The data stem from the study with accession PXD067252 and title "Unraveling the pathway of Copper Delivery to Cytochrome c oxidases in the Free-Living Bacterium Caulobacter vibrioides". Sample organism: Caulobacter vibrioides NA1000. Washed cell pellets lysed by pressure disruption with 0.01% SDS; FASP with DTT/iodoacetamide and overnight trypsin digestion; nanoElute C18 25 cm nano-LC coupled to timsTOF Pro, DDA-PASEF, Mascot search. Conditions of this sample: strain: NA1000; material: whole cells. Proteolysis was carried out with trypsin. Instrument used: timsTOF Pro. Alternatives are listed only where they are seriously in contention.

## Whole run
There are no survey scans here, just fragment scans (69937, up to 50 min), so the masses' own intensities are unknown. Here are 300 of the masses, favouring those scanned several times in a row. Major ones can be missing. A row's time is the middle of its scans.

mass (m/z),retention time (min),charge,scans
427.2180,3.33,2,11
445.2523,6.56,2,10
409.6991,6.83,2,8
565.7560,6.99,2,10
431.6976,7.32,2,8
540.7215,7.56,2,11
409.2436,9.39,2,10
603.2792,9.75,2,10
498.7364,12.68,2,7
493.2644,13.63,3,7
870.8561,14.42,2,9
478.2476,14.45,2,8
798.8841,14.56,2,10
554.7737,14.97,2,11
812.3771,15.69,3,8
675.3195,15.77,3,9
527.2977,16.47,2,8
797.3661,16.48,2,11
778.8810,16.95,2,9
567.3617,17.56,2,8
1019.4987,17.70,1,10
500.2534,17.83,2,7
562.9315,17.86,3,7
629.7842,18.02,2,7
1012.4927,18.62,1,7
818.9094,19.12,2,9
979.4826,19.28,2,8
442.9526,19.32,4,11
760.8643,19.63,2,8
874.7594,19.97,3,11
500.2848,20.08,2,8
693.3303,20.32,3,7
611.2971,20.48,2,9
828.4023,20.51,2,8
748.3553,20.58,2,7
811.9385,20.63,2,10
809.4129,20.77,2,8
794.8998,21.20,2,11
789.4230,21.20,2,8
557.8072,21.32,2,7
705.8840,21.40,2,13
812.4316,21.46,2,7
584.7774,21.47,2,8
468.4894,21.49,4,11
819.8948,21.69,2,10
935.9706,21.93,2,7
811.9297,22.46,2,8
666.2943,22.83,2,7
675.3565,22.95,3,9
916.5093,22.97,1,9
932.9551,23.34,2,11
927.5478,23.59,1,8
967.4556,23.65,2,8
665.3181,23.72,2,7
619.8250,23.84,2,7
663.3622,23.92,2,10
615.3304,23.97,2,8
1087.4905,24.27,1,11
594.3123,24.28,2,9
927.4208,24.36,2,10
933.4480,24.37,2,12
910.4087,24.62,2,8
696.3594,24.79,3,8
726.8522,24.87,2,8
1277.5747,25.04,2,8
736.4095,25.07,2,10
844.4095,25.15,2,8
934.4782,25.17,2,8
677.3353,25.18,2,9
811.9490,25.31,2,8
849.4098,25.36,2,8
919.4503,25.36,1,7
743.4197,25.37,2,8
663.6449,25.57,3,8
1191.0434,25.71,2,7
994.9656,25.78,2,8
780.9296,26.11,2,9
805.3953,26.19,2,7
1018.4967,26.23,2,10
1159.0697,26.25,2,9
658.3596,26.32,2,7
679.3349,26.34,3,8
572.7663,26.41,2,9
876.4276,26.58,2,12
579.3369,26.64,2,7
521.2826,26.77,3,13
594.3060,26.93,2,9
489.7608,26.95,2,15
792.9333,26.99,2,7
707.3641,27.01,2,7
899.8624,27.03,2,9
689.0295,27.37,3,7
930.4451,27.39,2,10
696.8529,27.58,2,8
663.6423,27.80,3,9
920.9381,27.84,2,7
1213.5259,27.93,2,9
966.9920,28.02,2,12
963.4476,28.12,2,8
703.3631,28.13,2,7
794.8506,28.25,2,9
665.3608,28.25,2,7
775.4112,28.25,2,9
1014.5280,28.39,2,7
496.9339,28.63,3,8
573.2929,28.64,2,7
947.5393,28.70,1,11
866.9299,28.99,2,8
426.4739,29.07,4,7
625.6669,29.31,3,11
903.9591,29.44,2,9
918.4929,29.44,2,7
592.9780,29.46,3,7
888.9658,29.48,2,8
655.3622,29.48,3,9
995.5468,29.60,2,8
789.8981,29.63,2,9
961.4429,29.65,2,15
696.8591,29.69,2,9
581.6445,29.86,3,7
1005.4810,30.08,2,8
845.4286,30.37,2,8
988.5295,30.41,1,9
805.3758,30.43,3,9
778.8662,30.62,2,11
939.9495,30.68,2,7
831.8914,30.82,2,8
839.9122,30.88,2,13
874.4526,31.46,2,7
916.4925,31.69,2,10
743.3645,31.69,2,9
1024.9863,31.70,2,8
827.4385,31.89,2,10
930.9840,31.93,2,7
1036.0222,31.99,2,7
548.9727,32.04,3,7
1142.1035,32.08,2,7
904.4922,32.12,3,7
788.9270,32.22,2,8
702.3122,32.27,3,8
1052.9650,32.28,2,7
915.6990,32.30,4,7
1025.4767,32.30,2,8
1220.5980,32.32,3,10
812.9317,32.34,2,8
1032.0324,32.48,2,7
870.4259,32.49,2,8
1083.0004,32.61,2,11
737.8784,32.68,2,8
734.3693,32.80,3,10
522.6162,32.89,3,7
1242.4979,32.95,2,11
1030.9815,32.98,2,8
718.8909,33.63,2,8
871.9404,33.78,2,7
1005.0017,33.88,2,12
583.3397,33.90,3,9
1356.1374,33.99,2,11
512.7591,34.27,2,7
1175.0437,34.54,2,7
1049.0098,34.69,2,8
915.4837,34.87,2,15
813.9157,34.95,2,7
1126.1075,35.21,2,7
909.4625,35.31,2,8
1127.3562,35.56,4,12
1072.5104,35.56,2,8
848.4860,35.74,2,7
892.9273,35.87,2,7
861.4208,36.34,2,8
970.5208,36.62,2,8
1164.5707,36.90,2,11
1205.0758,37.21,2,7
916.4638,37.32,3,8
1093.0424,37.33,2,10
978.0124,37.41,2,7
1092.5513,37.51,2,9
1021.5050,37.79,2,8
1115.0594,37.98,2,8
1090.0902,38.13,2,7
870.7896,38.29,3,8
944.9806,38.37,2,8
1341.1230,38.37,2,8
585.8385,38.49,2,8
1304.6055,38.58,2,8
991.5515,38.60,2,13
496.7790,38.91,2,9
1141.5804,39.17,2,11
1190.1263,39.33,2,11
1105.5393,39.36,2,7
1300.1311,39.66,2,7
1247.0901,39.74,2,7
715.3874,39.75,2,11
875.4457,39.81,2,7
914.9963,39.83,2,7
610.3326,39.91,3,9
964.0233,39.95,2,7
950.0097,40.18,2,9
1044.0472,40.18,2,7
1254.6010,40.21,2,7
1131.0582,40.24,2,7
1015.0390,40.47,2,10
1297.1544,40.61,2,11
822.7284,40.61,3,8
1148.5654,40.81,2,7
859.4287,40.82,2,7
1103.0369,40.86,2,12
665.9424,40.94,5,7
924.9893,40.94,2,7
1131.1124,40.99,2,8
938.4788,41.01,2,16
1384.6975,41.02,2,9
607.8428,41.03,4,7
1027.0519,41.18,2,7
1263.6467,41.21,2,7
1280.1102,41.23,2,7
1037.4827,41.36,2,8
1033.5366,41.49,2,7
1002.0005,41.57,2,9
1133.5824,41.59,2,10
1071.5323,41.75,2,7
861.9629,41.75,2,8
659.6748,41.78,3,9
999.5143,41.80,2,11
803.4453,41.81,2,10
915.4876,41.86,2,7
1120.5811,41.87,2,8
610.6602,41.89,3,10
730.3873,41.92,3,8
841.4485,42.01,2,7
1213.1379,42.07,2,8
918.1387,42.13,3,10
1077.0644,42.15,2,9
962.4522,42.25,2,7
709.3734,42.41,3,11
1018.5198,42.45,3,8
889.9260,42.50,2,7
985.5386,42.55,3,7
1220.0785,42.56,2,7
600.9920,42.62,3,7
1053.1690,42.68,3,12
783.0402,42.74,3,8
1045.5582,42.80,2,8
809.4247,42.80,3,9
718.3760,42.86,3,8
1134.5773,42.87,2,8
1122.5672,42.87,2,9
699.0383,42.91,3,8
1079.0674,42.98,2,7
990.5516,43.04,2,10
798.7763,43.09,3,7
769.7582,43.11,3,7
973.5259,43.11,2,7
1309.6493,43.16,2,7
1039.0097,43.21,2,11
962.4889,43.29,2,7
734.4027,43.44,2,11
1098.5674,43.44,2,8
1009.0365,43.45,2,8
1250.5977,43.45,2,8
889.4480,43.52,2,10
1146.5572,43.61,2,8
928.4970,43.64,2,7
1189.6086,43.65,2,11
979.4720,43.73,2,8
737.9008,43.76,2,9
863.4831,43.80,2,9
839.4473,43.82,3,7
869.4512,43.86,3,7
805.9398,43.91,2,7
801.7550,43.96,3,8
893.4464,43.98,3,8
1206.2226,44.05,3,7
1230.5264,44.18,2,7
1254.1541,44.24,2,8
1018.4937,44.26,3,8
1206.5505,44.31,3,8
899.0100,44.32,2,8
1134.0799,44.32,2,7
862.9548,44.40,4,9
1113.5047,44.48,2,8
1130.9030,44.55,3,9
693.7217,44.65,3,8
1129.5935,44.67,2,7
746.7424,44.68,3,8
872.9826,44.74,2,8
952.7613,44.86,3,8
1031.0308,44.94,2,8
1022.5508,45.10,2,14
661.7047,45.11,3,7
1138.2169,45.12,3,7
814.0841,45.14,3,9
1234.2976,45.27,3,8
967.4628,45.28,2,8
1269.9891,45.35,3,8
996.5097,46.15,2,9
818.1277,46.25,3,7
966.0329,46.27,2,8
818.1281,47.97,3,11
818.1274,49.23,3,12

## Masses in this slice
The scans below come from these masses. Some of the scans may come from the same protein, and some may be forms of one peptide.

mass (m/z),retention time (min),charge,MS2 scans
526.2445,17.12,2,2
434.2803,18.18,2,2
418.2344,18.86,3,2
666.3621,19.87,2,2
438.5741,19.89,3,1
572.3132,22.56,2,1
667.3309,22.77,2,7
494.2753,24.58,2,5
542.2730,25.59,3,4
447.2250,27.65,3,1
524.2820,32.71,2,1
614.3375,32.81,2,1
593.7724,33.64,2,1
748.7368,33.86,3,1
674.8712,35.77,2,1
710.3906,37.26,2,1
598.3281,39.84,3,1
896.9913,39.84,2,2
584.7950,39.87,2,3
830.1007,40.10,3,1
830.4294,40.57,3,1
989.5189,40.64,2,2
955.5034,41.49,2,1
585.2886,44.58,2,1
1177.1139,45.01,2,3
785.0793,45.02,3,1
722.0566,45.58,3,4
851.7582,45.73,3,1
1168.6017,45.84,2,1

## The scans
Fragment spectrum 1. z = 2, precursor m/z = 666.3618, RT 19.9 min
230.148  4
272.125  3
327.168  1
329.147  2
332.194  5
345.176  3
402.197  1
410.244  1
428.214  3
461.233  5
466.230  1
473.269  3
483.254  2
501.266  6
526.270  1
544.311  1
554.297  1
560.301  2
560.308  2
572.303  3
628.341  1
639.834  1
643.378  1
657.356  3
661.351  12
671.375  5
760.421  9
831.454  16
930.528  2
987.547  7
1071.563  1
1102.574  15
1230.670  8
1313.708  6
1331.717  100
Best match: TKDGVAVTVEAGGK 99%
Source protein: Dihydrolipoyl dehydrogenase (CCNA_01805, A0A0H3C955)
Annotation: 230.148 (b2); 272.125 (internal DGV); 327.168 (b3-H2O); 332.194 (y4); 345.176 (b3); 402.197 (b4); 461.233 (y5); 473.269 (a5); 483.254 (b5-H2O); 501.266 (b5); 544.311 (a6); 554.297 (b6-H2O); 560.301 (y6); 572.303 (b6); 643.378 (a7); 657.356 (parent-H2O++); 661.351 (y7); 671.375 (b7); 760.421 (y8); 831.454 (y9); 930.528 (y10); 987.547 (y11); 1071.563 (b11); 1102.574 (y12); 1230.670 (y13); 1331.717 (parent)

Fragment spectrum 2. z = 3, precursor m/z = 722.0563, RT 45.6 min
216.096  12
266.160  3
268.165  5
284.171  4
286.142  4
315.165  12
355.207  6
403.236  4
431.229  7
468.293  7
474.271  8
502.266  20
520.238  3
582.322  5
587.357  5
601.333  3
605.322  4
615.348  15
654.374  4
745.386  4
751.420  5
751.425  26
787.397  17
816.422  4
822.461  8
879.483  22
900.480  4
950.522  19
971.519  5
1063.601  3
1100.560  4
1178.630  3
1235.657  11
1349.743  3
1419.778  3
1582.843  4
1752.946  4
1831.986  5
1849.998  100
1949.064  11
Best match: TNVPGLYAIGDIAGAPWLAHK 99%
Source protein: Dihydrolipoyl dehydrogenase (CCNA_01805, A0A0H3C955)
Annotation: 216.096 (b2); 266.160 (y2-H2O); 268.165 (internal PGL); 284.171 (y2); 315.165 (b3); 355.207 (y3); 431.229 (internal PGLY); 468.293 (y4); 502.266 (internal PGLYA); 582.322 (b6); 605.322 (internal PWLAH); 615.348 (internal PGLYAI); 654.374 (y5); 745.386 (b7); 751.425 (y6); 816.422 (b8); 822.461 (y7); 879.483 (y8); 950.522 (y9); 1063.601 (y10); 1178.630 (y11); 1235.657 (y12); 1419.778 (y14); 1582.843 (y15); 1752.946 (y17); 1831.986 (y18-H2O); 1849.998 (y18); 1949.064 (y19)

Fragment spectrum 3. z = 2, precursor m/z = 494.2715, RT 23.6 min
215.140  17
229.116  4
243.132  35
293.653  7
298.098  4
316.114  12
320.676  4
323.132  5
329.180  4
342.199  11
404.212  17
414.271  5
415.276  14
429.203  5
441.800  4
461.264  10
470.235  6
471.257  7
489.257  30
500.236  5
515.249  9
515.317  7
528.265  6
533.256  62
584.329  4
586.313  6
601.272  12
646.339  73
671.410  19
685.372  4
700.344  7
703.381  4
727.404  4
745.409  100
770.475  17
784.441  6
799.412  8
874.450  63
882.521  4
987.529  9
Best match: IEVIEGEAK 99%
Source protein: Dihydrolipoyl dehydrogenase (CCNA_01805, A0A0H3C955)
Annotation: 215.140 (a2); 229.116 (internal EV); 243.132 (b2); 316.114 (internal EGE); 329.180 (y3-H2O); 342.199 (b3); 404.212 (y4); 515.249 (y5-H2O); 533.256 (y5); 584.329 (b5); 646.339 (y6); 727.404 (y7-H2O); 745.409 (y7); 874.450 (y8); 987.529 (parent)
Another precursor seems to contribute: FRGQPVVVMGHEK (3+, m/z 495.27): 470.235 (y4); 489.257 (b4); 586.313 (b5); 601.272 (y5); 685.372 (b6); 700.344 (y6); 784.441 (b7); 799.412 (y7)

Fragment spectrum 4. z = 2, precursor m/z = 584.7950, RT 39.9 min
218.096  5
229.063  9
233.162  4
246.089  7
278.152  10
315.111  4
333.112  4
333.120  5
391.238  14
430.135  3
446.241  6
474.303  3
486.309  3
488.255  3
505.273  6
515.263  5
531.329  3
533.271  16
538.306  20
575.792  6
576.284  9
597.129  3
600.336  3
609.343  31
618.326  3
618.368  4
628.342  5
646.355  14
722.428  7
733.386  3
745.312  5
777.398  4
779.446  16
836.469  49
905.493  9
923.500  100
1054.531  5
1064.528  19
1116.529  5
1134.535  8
Best match: NMSGGIAFLMK 99%
Source protein: Dihydrolipoyl dehydrogenase (CCNA_01805, A0A0H3C955)
Annotation: 218.096 (a2); 229.063 (b2-NH3); 246.089 (b2); 278.152 (y2); 315.111 (b3-H2O); 333.120 (b3); 391.238 (y3); 430.135 (b5-NH3); 538.306 (y4); 575.792 (parent-H2O++); 576.284 (parent-NH3++); 609.343 (y5); 722.428 (y6); 779.446 (y7); 836.469 (y8); 905.493 (y9-H2O); 923.500 (y9); 1054.531 (y10)

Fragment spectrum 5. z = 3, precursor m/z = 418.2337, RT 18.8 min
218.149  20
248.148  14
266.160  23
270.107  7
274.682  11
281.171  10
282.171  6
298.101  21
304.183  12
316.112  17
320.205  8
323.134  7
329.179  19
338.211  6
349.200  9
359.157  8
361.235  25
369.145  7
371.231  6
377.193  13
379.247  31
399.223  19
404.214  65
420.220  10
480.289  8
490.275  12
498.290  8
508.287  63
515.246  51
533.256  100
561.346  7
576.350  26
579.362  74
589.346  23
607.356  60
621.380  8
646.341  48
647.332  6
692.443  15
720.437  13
Compared with scan 3, this peptide measures about 265.15 Da heavier. Shared peaks include that scan's y4, y5 and y6. Shifted by that mass: that scan's b2 to 508.287 (b4 here), b3 to 607.356 (b5 here).
Best match: HKIEVIEGEAK 99%
Source protein: Dihydrolipoyl dehydrogenase (CCNA_01805, A0A0H3C955)
Annotation: 218.149 (y2); 248.148 (b2-H2O); 266.160 (b2); 298.101 (internal EGE-H2O); 304.183 (b5++); 316.112 (internal EGE); 329.179 (y3-H2O); 361.235 (b3-H2O); 371.231 (internal KIE); 379.247 (b3); 399.223 (internal VIEG); 404.214 (y4); 480.289 (a4); 490.275 (b4-H2O); 508.287 (b4); 515.246 (y5-H2O); 533.256 (y5); 579.362 (a5); 589.346 (b5-H2O); 607.356 (b5); 646.341 (y6); 692.443 (a6); 720.437 (b6)

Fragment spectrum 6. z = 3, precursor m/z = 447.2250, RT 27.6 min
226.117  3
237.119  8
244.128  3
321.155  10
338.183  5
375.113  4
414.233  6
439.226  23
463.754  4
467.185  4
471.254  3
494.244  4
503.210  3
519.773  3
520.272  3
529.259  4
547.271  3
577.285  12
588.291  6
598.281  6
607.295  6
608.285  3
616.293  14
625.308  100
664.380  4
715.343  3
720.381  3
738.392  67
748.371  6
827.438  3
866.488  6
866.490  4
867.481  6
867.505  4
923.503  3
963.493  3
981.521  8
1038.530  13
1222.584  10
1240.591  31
Best match: VSDGDKIWTYR 99%
Source protein: Dihydrolipoyl dehydrogenase (CCNA_01805, A0A0H3C955)
Annotation: 244.128 (internal DK); 321.155 (y2-NH3); 338.183 (y2); 375.113 (internal SDGD); 414.233 (internal GDKI); 439.226 (y3); 519.773 (y8++); 520.272 (y8++ isotope); 577.285 (y9++); 607.295 (y4-H2O); 608.285 (y4-NH3); 625.308 (y4); 720.381 (y5-H2O); 738.392 (y5); 866.488 (y6); 963.493 (y7-H2O); 981.521 (y7); 1038.530 (y8); 1222.584 (y10-H2O); 1240.591 (y10)

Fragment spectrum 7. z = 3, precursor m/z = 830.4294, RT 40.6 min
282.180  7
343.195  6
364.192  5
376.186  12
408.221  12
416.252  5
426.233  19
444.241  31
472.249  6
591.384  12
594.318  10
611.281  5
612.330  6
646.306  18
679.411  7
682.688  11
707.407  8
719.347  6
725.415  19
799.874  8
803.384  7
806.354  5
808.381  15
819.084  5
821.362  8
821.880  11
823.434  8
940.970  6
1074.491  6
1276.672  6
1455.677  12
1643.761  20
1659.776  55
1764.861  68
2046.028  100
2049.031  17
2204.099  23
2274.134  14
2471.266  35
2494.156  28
Best match: ITAGTPAIPIVPAAC[Carbamidomethyl]LHDLSN[Deamidated]GGDK 85%
Source protein: L-aminopeptidase/D-esterase dmpA (CCNA_02269, A0A0H3C8M9)
Annotation: 282.180 (internal PAI); 343.195 (b4); 376.186 (y4); 416.252 (a5); 426.233 (b5-H2O); 444.241 (b5); 591.384 (internal PAIPIV); 594.318 (b7-H2O); 612.330 (b7); 707.407 (b8-H2O); 725.415 (b8); 806.354 (y8); 1455.677 (y14); 1764.861 (y17); 2046.028 (y20); 2204.099 (y22)

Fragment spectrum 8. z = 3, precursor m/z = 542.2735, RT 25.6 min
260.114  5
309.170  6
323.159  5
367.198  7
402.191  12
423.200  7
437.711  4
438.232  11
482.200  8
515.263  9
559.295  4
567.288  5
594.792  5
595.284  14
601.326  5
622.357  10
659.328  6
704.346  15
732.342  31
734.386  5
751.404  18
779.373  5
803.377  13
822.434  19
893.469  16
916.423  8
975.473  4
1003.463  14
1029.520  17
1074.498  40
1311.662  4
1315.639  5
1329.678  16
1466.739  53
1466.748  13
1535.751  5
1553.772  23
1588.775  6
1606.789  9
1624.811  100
Best match: ASHEGIHAAEAIAGYK 99%
Source protein: Dihydrolipoyl dehydrogenase (CCNA_01805, A0A0H3C955)
Annotation: 367.198 (y3); 402.191 (b8++); 437.711 (b9++); 438.232 (y4); 482.200 (b5); 567.288 (a6); 595.284 (b6); 622.357 (y6); 704.346 (a7); 732.342 (b7); 751.404 (y7); 803.377 (b8); 822.434 (y8); 893.469 (y9); 1003.463 (b10); 1074.498 (b11); 1311.662 (y13-H2O); 1315.639 (b14); 1329.678 (y13); 1466.739 (y14); 1535.751 (y15-H2O); 1553.772 (y15); 1624.811 (parent)

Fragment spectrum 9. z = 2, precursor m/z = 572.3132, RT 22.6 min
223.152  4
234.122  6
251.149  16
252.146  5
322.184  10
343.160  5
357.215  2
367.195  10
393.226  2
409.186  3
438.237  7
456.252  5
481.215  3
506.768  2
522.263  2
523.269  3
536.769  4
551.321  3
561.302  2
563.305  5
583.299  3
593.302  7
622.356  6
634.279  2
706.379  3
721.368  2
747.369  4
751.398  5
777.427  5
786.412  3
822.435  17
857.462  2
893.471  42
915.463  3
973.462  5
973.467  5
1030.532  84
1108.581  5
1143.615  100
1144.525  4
Against scan 8, this peptide measures about 481.19 Da lighter. Recurring here: scan 8's y3, y4, y6, y7, y8 and y9. Moved by the same mass: that scan's b7 to 251.149 (b2 here), b8 to 322.184 (b3 here), b10 to 522.263 (b5 here), b11 to 593.302 (b6 here).
Best match: IHAAEAIAGYK 99%
Source protein: Dihydrolipoyl dehydrogenase (CCNA_01805, A0A0H3C955)
Annotation: 223.152 (a2); 251.149 (b2); 322.184 (b3); 343.160 (internal AAEA); 367.195 (y3); 393.226 (b4); 409.186 (internal HAAE); 438.237 (y4); 506.768 (y10-H2O++); 522.263 (b5); 551.321 (y5); 563.305 (parent-H2O++); 593.302 (b6); 622.356 (y6); 706.379 (b7); 751.398 (y7); 777.427 (b8); 822.435 (y8); 893.471 (y9); 1030.532 (y10); 1143.615 (parent)

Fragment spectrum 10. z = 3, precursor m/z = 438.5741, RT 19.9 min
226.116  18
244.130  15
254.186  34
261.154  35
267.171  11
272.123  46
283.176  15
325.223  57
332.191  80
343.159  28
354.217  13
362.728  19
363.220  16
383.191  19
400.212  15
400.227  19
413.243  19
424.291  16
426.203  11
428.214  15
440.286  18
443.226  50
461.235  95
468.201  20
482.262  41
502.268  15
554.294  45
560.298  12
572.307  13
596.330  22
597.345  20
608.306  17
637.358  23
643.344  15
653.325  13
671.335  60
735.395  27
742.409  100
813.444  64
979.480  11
Compared with scan 1, this peptide measures about 18.01 Da lighter. Recurring here: scan 1's b6, y4, y5 and y6. Moved by the same mass: scan 1's y7 to 643.344, y8 to 742.409, y9 to 813.444.
Best match: TKDGVAVT[Dehydrated]VEAGGK 90%
Source protein: Dihydrolipoyl dehydrogenase (CCNA_01805, A0A0H3C955)
Annotation: 244.130 (y3-NH3); 261.154 (y3); 272.123 (internal DGV); 332.191 (y4); 343.159 (internal DGVA); 383.191 (internal T[Dehydrated]VEA); 443.226 (y5-H2O); 461.235 (y5); 554.294 (b6-H2O); 560.298 (y6); 572.307 (b6); 643.344 (y7); 742.409 (y8); 813.444 (y9)

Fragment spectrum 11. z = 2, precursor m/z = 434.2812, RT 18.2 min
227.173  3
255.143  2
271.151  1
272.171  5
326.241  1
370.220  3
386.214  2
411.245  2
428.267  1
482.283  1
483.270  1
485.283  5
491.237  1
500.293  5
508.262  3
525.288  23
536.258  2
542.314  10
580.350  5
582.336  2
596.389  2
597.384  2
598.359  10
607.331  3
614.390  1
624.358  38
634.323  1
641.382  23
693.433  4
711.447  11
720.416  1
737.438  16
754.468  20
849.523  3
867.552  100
Best match: LLVNRPR 99%
Source protein: Uncharacterized protein (CCNA_00895, A0A0H3C6K5)
Annotation: 227.173 (b2); 255.143 (y2-NH3); 271.151 (internal NR); 272.171 (y2); 326.241 (b3); 370.220 (internal VNR); 411.245 (y3-NH3); 428.267 (y3); 525.288 (y4-NH3); 542.314 (y4); 596.389 (b5); 624.358 (y5-NH3); 641.382 (y5); 693.433 (b6); 737.438 (y6-NH3); 754.468 (y6); 867.552 (parent)

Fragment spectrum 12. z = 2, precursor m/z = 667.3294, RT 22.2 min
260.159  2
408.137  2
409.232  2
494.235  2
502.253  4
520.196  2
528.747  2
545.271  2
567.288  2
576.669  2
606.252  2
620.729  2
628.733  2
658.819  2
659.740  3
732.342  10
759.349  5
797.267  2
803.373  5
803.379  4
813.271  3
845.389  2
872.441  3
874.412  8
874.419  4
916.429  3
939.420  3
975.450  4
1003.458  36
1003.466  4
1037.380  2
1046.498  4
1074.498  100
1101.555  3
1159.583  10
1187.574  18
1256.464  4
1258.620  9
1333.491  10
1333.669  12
Against scan 8, this peptide measures about 291.15 Da lighter. The peaks in common include that scan's b7, b8, b10 and b11.
Best match: ASHEGIHAAEAIAG 99%
Source protein: Dihydrolipoyl dehydrogenase (CCNA_01805, A0A0H3C955)
Annotation: 260.159 (y3); 528.747 (b11-H2O++); 658.819 (parent-NH3++); 732.342 (b7); 803.379 (b8); 874.419 (b9); 1003.458 (b10); 1046.498 (a11); 1074.498 (b11); 1159.583 (a12); 1187.574 (b12); 1258.620 (b13)

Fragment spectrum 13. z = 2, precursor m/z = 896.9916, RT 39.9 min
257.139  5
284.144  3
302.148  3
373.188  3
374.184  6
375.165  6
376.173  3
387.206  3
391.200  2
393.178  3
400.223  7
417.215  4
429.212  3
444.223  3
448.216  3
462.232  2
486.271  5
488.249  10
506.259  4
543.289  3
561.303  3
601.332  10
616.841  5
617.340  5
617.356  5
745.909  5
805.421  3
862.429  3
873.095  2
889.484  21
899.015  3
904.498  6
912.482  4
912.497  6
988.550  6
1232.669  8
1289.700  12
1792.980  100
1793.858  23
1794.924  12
Best match: GFVSLGPFVPYTKPQR 90%
Source protein: Uncharacterized protein (CCNA_00895, A0A0H3C6K5)
Annotation: 302.148 (internal GPF); 373.188 (b4-H2O); 391.200 (b4); 400.223 (y3); 486.271 (b5-H2O); 543.289 (b6-H2O); 561.303 (b6); 616.841 (y10++); 617.340 (y10++ isotope); 745.909 (b14++); 805.421 (b8); 889.484 (y7); 904.498 (b9); 988.550 (y8); 1232.669 (y10); 1289.700 (y11); 1792.980 (parent)

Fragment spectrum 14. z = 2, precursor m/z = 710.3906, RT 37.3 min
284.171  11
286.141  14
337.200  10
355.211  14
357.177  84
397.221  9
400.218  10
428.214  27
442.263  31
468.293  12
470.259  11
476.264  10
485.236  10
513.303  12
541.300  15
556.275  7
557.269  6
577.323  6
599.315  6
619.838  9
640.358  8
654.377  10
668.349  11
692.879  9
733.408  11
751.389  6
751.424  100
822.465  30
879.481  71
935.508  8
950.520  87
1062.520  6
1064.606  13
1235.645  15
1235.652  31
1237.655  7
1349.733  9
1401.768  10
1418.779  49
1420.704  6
Relative to scan 2, this peptide measures about 744.38 Da lighter. Shared peaks include scan 2's y3, y4, y5, y6, y7, y8, y9 and y12.
Best match: AIGDIAGAPWLAHK 99%
Source protein: Dihydrolipoyl dehydrogenase (CCNA_01805, A0A0H3C955)
Annotation: 284.171 (y2); 286.141 (internal IGD); 337.200 (y3-H2O); 355.211 (y3); 357.177 (b4); 397.221 (internal PWL); 442.263 (a5); 468.293 (y4); 470.259 (b5); 513.303 (a6); 541.300 (b6); 654.377 (y5); 751.424 (y6); 822.465 (y7); 879.481 (y8); 950.520 (y9); 1235.652 (y12)

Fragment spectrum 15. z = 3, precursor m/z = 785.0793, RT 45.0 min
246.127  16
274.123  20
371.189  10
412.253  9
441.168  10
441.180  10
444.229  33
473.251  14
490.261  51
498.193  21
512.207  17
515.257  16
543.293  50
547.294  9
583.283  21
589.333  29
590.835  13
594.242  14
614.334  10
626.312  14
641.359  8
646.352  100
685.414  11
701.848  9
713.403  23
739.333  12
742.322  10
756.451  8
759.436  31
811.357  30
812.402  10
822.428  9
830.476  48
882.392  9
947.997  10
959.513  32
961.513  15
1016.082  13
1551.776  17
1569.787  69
Best match: C[Carbamidomethyl]IVAVGIAPNNDGLEALGVSLDR 99%
Source protein: Dihydrolipoyl dehydrogenase (CCNA_01805, A0A0H3C955)
Annotation: 246.127 (a2); 274.123 (b2); 444.229 (b4); 490.261 (y4); 498.193 (internal PNNDG); 543.293 (b5); 589.333 (y5); 646.352 (y6); 713.403 (b7); 759.436 (y7); 812.402 (y16-NH3++); 830.476 (y8); 959.513 (y9); 1551.776 (y15-H2O); 1569.787 (y15)

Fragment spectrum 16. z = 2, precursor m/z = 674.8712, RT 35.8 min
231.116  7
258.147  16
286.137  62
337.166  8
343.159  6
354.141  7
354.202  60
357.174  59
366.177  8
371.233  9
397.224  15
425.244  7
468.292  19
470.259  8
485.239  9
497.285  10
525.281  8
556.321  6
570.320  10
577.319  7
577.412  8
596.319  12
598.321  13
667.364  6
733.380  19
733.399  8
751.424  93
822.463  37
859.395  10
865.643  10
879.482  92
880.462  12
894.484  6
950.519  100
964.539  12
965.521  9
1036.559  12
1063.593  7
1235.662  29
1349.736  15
Relative to scan 14, this peptide measures about 71.04 Da lighter. Recurring here: scan 14's y4, y6, y7, y8, y9 and y12. Shifted by that mass: that scan's b4 to 286.137 (b3 here), b6 to 470.259 (b5 here).
Best match: IGDIAGAPWLAHK 99%
Source protein: Dihydrolipoyl dehydrogenase (CCNA_01805, A0A0H3C955)
Annotation: 258.147 (a3); 286.137 (b3); 357.174 (internal GDIA); 397.224 (internal PWL); 468.292 (y4); 470.259 (b5); 570.320 (a7); 598.321 (b7); 751.424 (y6); 822.463 (y7); 879.482 (y8); 950.519 (y9); 1063.593 (y10); 1235.662 (y12)

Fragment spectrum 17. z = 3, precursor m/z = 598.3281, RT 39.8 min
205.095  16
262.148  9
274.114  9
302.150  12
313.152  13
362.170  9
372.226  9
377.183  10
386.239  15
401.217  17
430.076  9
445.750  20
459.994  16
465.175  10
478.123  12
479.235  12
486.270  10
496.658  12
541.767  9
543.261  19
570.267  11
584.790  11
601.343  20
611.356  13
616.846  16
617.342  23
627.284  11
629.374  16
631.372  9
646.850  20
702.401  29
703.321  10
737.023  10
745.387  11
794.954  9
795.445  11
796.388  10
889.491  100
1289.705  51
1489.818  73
Same neutral mass as scan 13, in a different charge state and at about the same time. Shared peaks include that scan's y7, y10++ and y11.
Best match: GFVSLGPFVPYTKPQR 90%
Source protein: Uncharacterized protein (CCNA_00895, A0A0H3C6K5)
Annotation: 205.095 (b2); 302.150 (internal GPF); 362.170 (internal PYT); 401.217 (internal GPFV); 486.270 (b5-H2O); 616.846 (y10++); 617.342 (y10++ isotope); 629.374 (y5); 794.954 (y14++); 889.491 (y7); 1289.705 (y11); 1489.818 (y13)

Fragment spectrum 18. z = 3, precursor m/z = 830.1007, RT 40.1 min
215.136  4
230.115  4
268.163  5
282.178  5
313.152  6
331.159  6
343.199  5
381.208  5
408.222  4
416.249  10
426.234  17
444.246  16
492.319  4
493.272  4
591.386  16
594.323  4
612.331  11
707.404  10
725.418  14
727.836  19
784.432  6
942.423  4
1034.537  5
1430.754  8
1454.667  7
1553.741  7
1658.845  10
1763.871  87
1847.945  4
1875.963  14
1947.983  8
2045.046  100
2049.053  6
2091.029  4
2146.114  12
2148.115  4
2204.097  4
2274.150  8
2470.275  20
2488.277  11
Against scan 7, this peptide measures about 0.99 Da lighter. Recurring here: that scan's b4, b5, b7 and b8. Moved by the same mass: that scan's y14 to 1454.667, y17 to 1763.871, y20 to 2045.046.
Best match: ITAGTPAIPIVPAAC[Carbamidomethyl]LHDLSNGGDK 90%
Source protein: L-aminopeptidase/D-esterase dmpA (CCNA_02269, A0A0H3C8M9)
Annotation: 215.136 (b2); 230.115 (internal TAG); 268.163 (b3-H2O); 331.159 (internal TAGT); 343.199 (b4); 416.249 (a5); 426.234 (b5-H2O); 444.246 (b5); 492.319 (internal PAIPI); 591.386 (internal PAIPIV); 594.323 (b7-H2O); 612.331 (b7); 707.404 (b8-H2O); 725.418 (b8); 727.836 (y14++); 942.423 (y9); 1454.667 (y14); 1553.741 (y15); 1763.871 (y17); 1947.983 (y19); 2045.046 (y20); 2146.114 (y21); 2274.150 (y23); 2488.277 (parent)

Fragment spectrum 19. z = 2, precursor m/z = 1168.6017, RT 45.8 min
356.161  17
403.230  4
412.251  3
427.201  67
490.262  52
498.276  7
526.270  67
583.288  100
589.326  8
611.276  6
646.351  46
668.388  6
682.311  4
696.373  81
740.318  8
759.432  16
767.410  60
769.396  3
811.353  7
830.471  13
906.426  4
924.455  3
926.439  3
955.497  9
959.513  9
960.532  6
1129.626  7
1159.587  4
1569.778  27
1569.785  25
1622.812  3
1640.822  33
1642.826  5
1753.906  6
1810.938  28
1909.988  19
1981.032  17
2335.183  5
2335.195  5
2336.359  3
Compared with scan 15, this peptide measures about 17.03 Da lighter. The peaks in common include scan 15's y4, y5, y6, y7, y8, y9 and y15. Moved by the same mass: that scan's b4 to 427.201, b5 to 526.270, b7 to 696.373.
Best match: C[Pyro-carbamidomethyl]IVAVGIAPNNDGLEALGVSLDR 70%
Source protein: Dihydrolipoyl dehydrogenase (CCNA_01805, A0A0H3C955), if the peptide is right
Annotation: 356.161 (b3); 403.230 (y3); 427.201 (b4); 490.262 (y4); 498.276 (a5); 526.270 (b5); 583.288 (b6); 589.326 (y5); 611.276 (internal PNNDGL); 646.351 (y6); 696.373 (b7); 759.432 (y7); 767.410 (b8); 830.471 (y8); 955.497 (y19++); 959.513 (y9); 1129.626 (y11); 1159.587 (parent-H2O++); 1569.785 (y15); 1622.812 (y16-H2O); 1640.822 (y16); 1753.906 (y17); 1810.938 (y18); 1909.988 (y19); 1981.032 (y20)

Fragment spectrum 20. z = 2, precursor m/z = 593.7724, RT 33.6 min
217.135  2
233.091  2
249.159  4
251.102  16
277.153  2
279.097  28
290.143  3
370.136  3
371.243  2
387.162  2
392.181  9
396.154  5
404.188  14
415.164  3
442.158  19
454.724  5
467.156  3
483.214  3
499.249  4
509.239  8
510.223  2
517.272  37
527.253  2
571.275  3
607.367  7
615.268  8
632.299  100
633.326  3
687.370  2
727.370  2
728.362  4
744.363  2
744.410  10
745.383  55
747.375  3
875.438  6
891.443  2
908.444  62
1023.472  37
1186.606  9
Best match: YDYLDLNDR 99%
Source protein: Uncharacterized protein CC_0911 (CC_0911, P33976)
Annotation: 249.159 (internal YL-CO); 251.102 (a2); 277.153 (internal YL); 279.097 (b2); 290.143 (y2); 387.162 (y3-NH3); 392.181 (internal DYL); 404.188 (y3); 442.158 (b3); 454.724 (y7++); 517.272 (y4); 615.268 (y5-NH3); 632.299 (y5); 727.370 (y6-H2O); 728.362 (y6-NH3); 745.383 (y6); 908.444 (y7); 1023.472 (y8)

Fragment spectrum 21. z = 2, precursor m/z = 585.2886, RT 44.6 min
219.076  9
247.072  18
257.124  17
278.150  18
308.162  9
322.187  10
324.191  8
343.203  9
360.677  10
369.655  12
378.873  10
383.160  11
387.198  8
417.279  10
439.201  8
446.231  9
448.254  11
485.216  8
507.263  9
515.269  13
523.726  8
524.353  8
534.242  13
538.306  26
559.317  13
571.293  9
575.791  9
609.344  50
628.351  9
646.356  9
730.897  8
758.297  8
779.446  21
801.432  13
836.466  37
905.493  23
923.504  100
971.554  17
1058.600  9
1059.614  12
Relative to scan 4, the neutral mass is about 0.99 Da heavier. Shared peaks include scan 4's y2, y4, y5, y7, y8 and y9. Shifted by that mass: that scan's b2 to 247.072.
Best match: N[Deamidated]MSGGIAFLMK 98%
Source protein: Dihydrolipoyl dehydrogenase (CCNA_01805, A0A0H3C955)
Annotation: 219.076 (a2); 247.072 (b2); 278.150 (y2); 538.306 (y4); 609.344 (y5); 779.446 (y7); 836.466 (y8); 905.493 (y9-H2O); 923.504 (y9)

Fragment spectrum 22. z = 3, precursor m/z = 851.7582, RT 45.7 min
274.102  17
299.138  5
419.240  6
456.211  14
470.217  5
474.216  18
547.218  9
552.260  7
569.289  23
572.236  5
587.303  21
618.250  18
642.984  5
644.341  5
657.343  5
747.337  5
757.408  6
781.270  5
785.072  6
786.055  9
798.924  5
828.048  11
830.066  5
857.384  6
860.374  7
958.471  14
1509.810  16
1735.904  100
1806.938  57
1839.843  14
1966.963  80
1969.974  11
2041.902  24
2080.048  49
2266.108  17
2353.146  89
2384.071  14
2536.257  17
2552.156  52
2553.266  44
Best match: TVSGELC[Carbamidomethyl]APEPVELIDSLSHFPR 90%
Source protein: Uncharacterized protein (CCNA_00895, A0A0H3C6K5)
Annotation: 274.102 (internal SGE); 419.240 (y3); 456.211 (b5-H2O); 474.216 (b5); 569.289 (b6-H2O); 587.303 (b6); 657.343 (y11++); 747.337 (b7); 958.471 (y8); 1509.810 (y13); 1735.904 (y15); 1806.938 (y16); 1966.963 (y17); 2080.048 (y18); 2266.108 (y20); 2353.146 (y21); 2553.266 (parent)

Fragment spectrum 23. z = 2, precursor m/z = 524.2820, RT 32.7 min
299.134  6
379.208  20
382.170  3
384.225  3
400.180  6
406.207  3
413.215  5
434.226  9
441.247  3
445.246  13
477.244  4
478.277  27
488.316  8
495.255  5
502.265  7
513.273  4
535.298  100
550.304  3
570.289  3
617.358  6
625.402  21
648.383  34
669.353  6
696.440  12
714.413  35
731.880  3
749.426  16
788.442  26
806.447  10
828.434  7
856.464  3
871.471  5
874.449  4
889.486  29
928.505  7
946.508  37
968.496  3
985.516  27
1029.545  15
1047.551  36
Best match: TGT[Dehydrated]GTLGVFGR 85%
Source protein: Thymidylate synthase (thyA, Q9A6H0)
Annotation: 299.134 (b4); 379.208 (y3); 382.170 (b5-H2O); 400.180 (b5); 445.246 (y9++); 478.277 (y4); 495.255 (b6-H2O); 535.298 (y5); 570.289 (b7); 648.383 (y6); 669.353 (b8); 749.426 (y7); 788.442 (y8-H2O); 806.447 (y8); 871.471 (y9-H2O); 889.486 (y9); 928.505 (y10-H2O); 946.508 (y10); 1047.551 (parent)

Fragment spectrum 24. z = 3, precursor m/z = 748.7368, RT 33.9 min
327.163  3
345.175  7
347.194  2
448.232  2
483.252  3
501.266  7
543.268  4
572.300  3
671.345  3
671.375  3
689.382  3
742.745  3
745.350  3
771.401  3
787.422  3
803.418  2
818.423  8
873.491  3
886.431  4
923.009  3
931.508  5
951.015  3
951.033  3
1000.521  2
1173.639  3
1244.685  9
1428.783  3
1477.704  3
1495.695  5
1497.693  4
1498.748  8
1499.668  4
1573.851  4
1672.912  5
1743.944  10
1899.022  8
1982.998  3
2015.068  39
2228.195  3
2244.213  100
Compared with scan 1, this peptide measures about 912.48 Da heavier. Shared peaks include that scan's b3, b5, b6 and b7. Moved by the same mass: scan 1's y4 to 1244.685 (y12 here), y7 to 1573.851 (y15 here), y8 to 1672.912 (y16 here), y9 to 1743.944 (y17 here), y12 to 2015.068 (y20 here).
Best match: TKDGVAVTVEAGGKIEQLTAEK 99%
Source protein: Dihydrolipoyl dehydrogenase (CCNA_01805, A0A0H3C955)
Annotation: 327.163 (b3-H2O); 345.175 (b3); 347.194 (y3); 448.232 (y4); 483.252 (b5-H2O); 501.266 (b5); 572.300 (b6); 671.375 (b7); 689.382 (y6); 742.745 (parent-H2O+++); 787.422 (y15++); 818.423 (y7); 931.508 (y8); 1000.521 (b10); 1173.639 (y11); 1244.685 (y12); 1573.851 (y15); 1672.912 (y16); 1743.944 (y17); 2015.068 (y20); 2244.213 (parent)

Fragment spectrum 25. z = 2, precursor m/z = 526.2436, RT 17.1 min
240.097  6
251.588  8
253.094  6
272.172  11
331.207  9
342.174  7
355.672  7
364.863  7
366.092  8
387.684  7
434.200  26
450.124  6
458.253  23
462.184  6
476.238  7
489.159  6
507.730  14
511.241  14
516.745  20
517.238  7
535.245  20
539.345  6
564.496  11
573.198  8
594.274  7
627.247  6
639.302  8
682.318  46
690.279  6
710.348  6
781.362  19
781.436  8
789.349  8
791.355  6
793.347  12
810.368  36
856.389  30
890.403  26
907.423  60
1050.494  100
Best match: GSPQFTSGDR 99%
Source protein: Uncharacterized protein CC_0911 (CC_0911, P33976)
Annotation: 434.200 (y4); 517.238 (b5); 535.245 (y5); 682.318 (y6); 793.347 (y7-NH3); 810.368 (y7); 890.403 (y8-NH3); 907.423 (y8)

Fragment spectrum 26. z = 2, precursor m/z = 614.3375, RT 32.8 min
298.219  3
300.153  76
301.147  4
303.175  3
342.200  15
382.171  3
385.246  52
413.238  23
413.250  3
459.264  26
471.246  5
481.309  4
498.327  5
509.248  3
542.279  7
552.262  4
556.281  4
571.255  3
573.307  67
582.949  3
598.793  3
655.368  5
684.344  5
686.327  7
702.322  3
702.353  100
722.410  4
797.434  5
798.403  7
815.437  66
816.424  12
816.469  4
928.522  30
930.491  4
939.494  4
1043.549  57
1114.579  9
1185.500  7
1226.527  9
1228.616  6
Best match: LADILENGVQR 99%
Source protein: Thymidylate synthase (thyA, Q9A6H0)
Annotation: 300.153 (b3); 303.175 (y2); 342.200 (internal DIL); 385.246 (a4); 413.238 (b4); 459.264 (y4); 471.246 (internal DILE); 556.281 (y5-NH3); 573.307 (y5); 655.368 (b6); 684.344 (y6-H2O); 702.353 (y6); 797.434 (y7-H2O); 798.403 (y7-NH3); 815.437 (y7); 928.522 (y8); 1043.549 (y9); 1114.579 (y10)

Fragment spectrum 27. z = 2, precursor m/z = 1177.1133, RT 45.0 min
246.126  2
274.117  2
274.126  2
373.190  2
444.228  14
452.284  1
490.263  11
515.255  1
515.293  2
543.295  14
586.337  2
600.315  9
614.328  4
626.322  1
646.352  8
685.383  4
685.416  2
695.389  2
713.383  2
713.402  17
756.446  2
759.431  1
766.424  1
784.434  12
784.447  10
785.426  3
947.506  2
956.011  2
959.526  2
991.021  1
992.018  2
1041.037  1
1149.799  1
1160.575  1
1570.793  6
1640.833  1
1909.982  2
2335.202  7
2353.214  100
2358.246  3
Same neutral mass as scan 15, in a different charge state and at about the same time. The peaks in common include scan 15's b2, b4, b5, b7, y4, y6, y7 and y9.
Best match: C[Carbamidomethyl]IVAVGIAPNNDGLEALGVSLDR 99%
Source protein: Dihydrolipoyl dehydrogenase (CCNA_01805, A0A0H3C955)
Annotation: 246.126 (a2); 274.126 (b2); 373.190 (b3); 444.228 (b4); 490.263 (y4); 543.295 (b5); 600.315 (b6); 646.352 (y6); 695.389 (b7-H2O); 713.402 (b7); 756.446 (a8); 759.431 (y7); 766.424 (b8-H2O); 784.434 (b8); 959.526 (y9); 991.021 (y20++); 1640.833 (y16); 1909.982 (y19); 2353.214 (parent)

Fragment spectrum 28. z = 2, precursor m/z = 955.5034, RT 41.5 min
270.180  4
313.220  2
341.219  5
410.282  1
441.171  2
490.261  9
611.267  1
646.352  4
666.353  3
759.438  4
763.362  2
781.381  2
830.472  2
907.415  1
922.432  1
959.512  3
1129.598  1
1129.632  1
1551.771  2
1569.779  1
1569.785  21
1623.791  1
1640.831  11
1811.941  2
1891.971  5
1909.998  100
Against scan 27, this peptide measures about 443.22 Da lighter. Shared peaks include that scan's y4, y6, y7, y9 and y16. Moved by the same mass: that scan's b7 to 270.180 (b3 here), b8 to 341.219 (b4 here).
Best match: VGIAPNNDGLEALGVSLDR 99%
Source protein: Dihydrolipoyl dehydrogenase (CCNA_01805, A0A0H3C955)
Annotation: 270.180 (b3); 341.219 (b4); 441.171 (internal PNND); 490.261 (y4); 646.352 (y6); 666.353 (b7); 759.438 (y7); 763.362 (b8-H2O); 781.381 (b8); 830.472 (y8); 959.512 (y9); 1129.632 (y11); 1551.771 (y15-H2O); 1569.785 (y15); 1623.791 (y16-NH3); 1640.831 (y16); 1909.998 (parent)

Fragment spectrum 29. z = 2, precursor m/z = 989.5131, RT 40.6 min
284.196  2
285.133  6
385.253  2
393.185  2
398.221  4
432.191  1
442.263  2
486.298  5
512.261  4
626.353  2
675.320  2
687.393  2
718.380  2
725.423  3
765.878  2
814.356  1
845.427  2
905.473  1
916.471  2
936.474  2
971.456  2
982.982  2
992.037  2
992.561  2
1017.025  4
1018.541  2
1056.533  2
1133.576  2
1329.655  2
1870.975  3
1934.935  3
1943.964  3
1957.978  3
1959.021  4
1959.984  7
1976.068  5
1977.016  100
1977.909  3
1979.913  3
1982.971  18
Best match: FHLNYGLLDYQGATPLR 90%
Source protein: Uncharacterized protein CC_0911 (CC_0911, P33976)
Annotation: 285.133 (b2); 385.253 (y3); 398.221 (b3); 486.298 (y4); 512.261 (b4); 675.320 (b5); 845.427 (b7); 905.473 (y8); 1056.533 (b9-NH3); 1133.576 (y10)

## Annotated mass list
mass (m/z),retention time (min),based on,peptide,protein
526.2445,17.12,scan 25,GSPQFTSGDR,CC_0911
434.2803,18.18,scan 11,LLVNRPR,Uncharacterized protein (A0A0H3C6K5)
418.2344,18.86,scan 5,HKIEVIEGEAK,Dihydrolipoyl dehydrogenase (A0A0H3C955)
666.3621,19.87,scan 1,TKDGVAVTVEAGGK,Dihydrolipoyl dehydrogenase (A0A0H3C955)
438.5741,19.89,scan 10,TKDGVAVT[Dehydrated]VEAGGK,Dihydrolipoyl dehydrogenase (A0A0H3C955)
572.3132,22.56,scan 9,IHAAEAIAGYK,Dihydrolipoyl dehydrogenase (A0A0H3C955)
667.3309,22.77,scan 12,ASHEGIHAAEAIAG,Dihydrolipoyl dehydrogenase (A0A0H3C955)
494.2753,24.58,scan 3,IEVIEGEAK,Dihydrolipoyl dehydrogenase (A0A0H3C955)
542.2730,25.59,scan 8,ASHEGIHAAEAIAGYK,Dihydrolipoyl dehydrogenase (A0A0H3C955)
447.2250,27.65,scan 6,VSDGDKIWTYR,Dihydrolipoyl dehydrogenase (A0A0H3C955)
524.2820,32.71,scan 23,TGT[Dehydrated]GTLGVFGR,thyA
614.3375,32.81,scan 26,LADILENGVQR,thyA
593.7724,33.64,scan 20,YDYLDLNDR,CC_0911
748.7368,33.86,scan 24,TKDGVAVTVEAGGKIEQLTAEK,Dihydrolipoyl dehydrogenase (A0A0H3C955)
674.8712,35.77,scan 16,IGDIAGAPWLAHK,Dihydrolipoyl dehydrogenase (A0A0H3C955)
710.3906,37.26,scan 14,AIGDIAGAPWLAHK,Dihydrolipoyl dehydrogenase (A0A0H3C955)
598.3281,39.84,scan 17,GFVSLGPFVPYTKPQR,Uncharacterized protein (A0A0H3C6K5)
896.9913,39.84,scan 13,GFVSLGPFVPYTKPQR,Uncharacterized protein (A0A0H3C6K5)
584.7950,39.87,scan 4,NMSGGIAFLMK,Dihydrolipoyl dehydrogenase (A0A0H3C955)
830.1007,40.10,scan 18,ITAGTPAIPIVPAAC[Carbamidomethyl]LHDLSNGGDK,L-aminopeptidase/D-esterase dmpA (A0A0H3C8M9)
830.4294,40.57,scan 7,ITAGTPAIPIVPAAC[Carbamidomethyl]LHDLSN[Deamidated]GGDK,L-aminopeptidase/D-esterase dmpA (A0A0H3C8M9)
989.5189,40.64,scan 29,FHLNYGLLDYQGATPLR,CC_0911
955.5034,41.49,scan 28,VGIAPNNDGLEALGVSLDR,Dihydrolipoyl dehydrogenase (A0A0H3C955)
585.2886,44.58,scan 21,N[Deamidated]MSGGIAFLMK,Dihydrolipoyl dehydrogenase (A0A0H3C955)
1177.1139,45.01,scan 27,C[Carbamidomethyl]IVAVGIAPNNDGLEALGVSLDR,Dihydrolipoyl dehydrogenase (A0A0H3C955)
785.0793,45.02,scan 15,C[Carbamidomethyl]IVAVGIAPNNDGLEALGVSLDR,Dihydrolipoyl dehydrogenase (A0A0H3C955)
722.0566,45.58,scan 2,TNVPGLYAIGDIAGAPWLAHK,Dihydrolipoyl dehydrogenase (A0A0H3C955)
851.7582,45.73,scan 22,TVSGELC[Carbamidomethyl]APEPVELIDSLSHFPR,Uncharacterized protein (A0A0H3C6K5)
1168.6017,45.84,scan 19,C[Pyro-carbamidomethyl]IVAVGIAPNNDGLEALGVSLDR (uncertain),"Dihydrolipoyl dehydrogenase (A0A0H3C955), if the peptide is right"

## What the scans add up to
- Scans 1, 2, 3, 4, 5, 6, 8, 9, 10, 12, 14, 15, 16, 21, 24, 27 and 28: 14 peptides of Dihydrolipoyl dehydrogenase (CCNA_01805, A0A0H3C955). These scans cover residues 93-103, 105-115, 159-169, 248-292 and 303-339 of its 466 residues. Scan 19 may belong here too.
- Scans 11, 13, 17 and 22: 3 peptides of Uncharacterized protein (CCNA_00895, A0A0H3C6K5). These scans cover residues 71-77 and 93-131 of its 131 residues.
- Scans 20, 25 and 29: 3 peptides of Uncharacterized protein CC_0911 (CC_0911, P33976). These scans cover residues 119-128, 426-434 and 458-474 of its 493 residues.
- Scans 23 and 26: 2 peptides of Thymidylate synthase (thyA, Q9A6H0). These scans cover residues 24-34 and 38-48 of its 279 residues.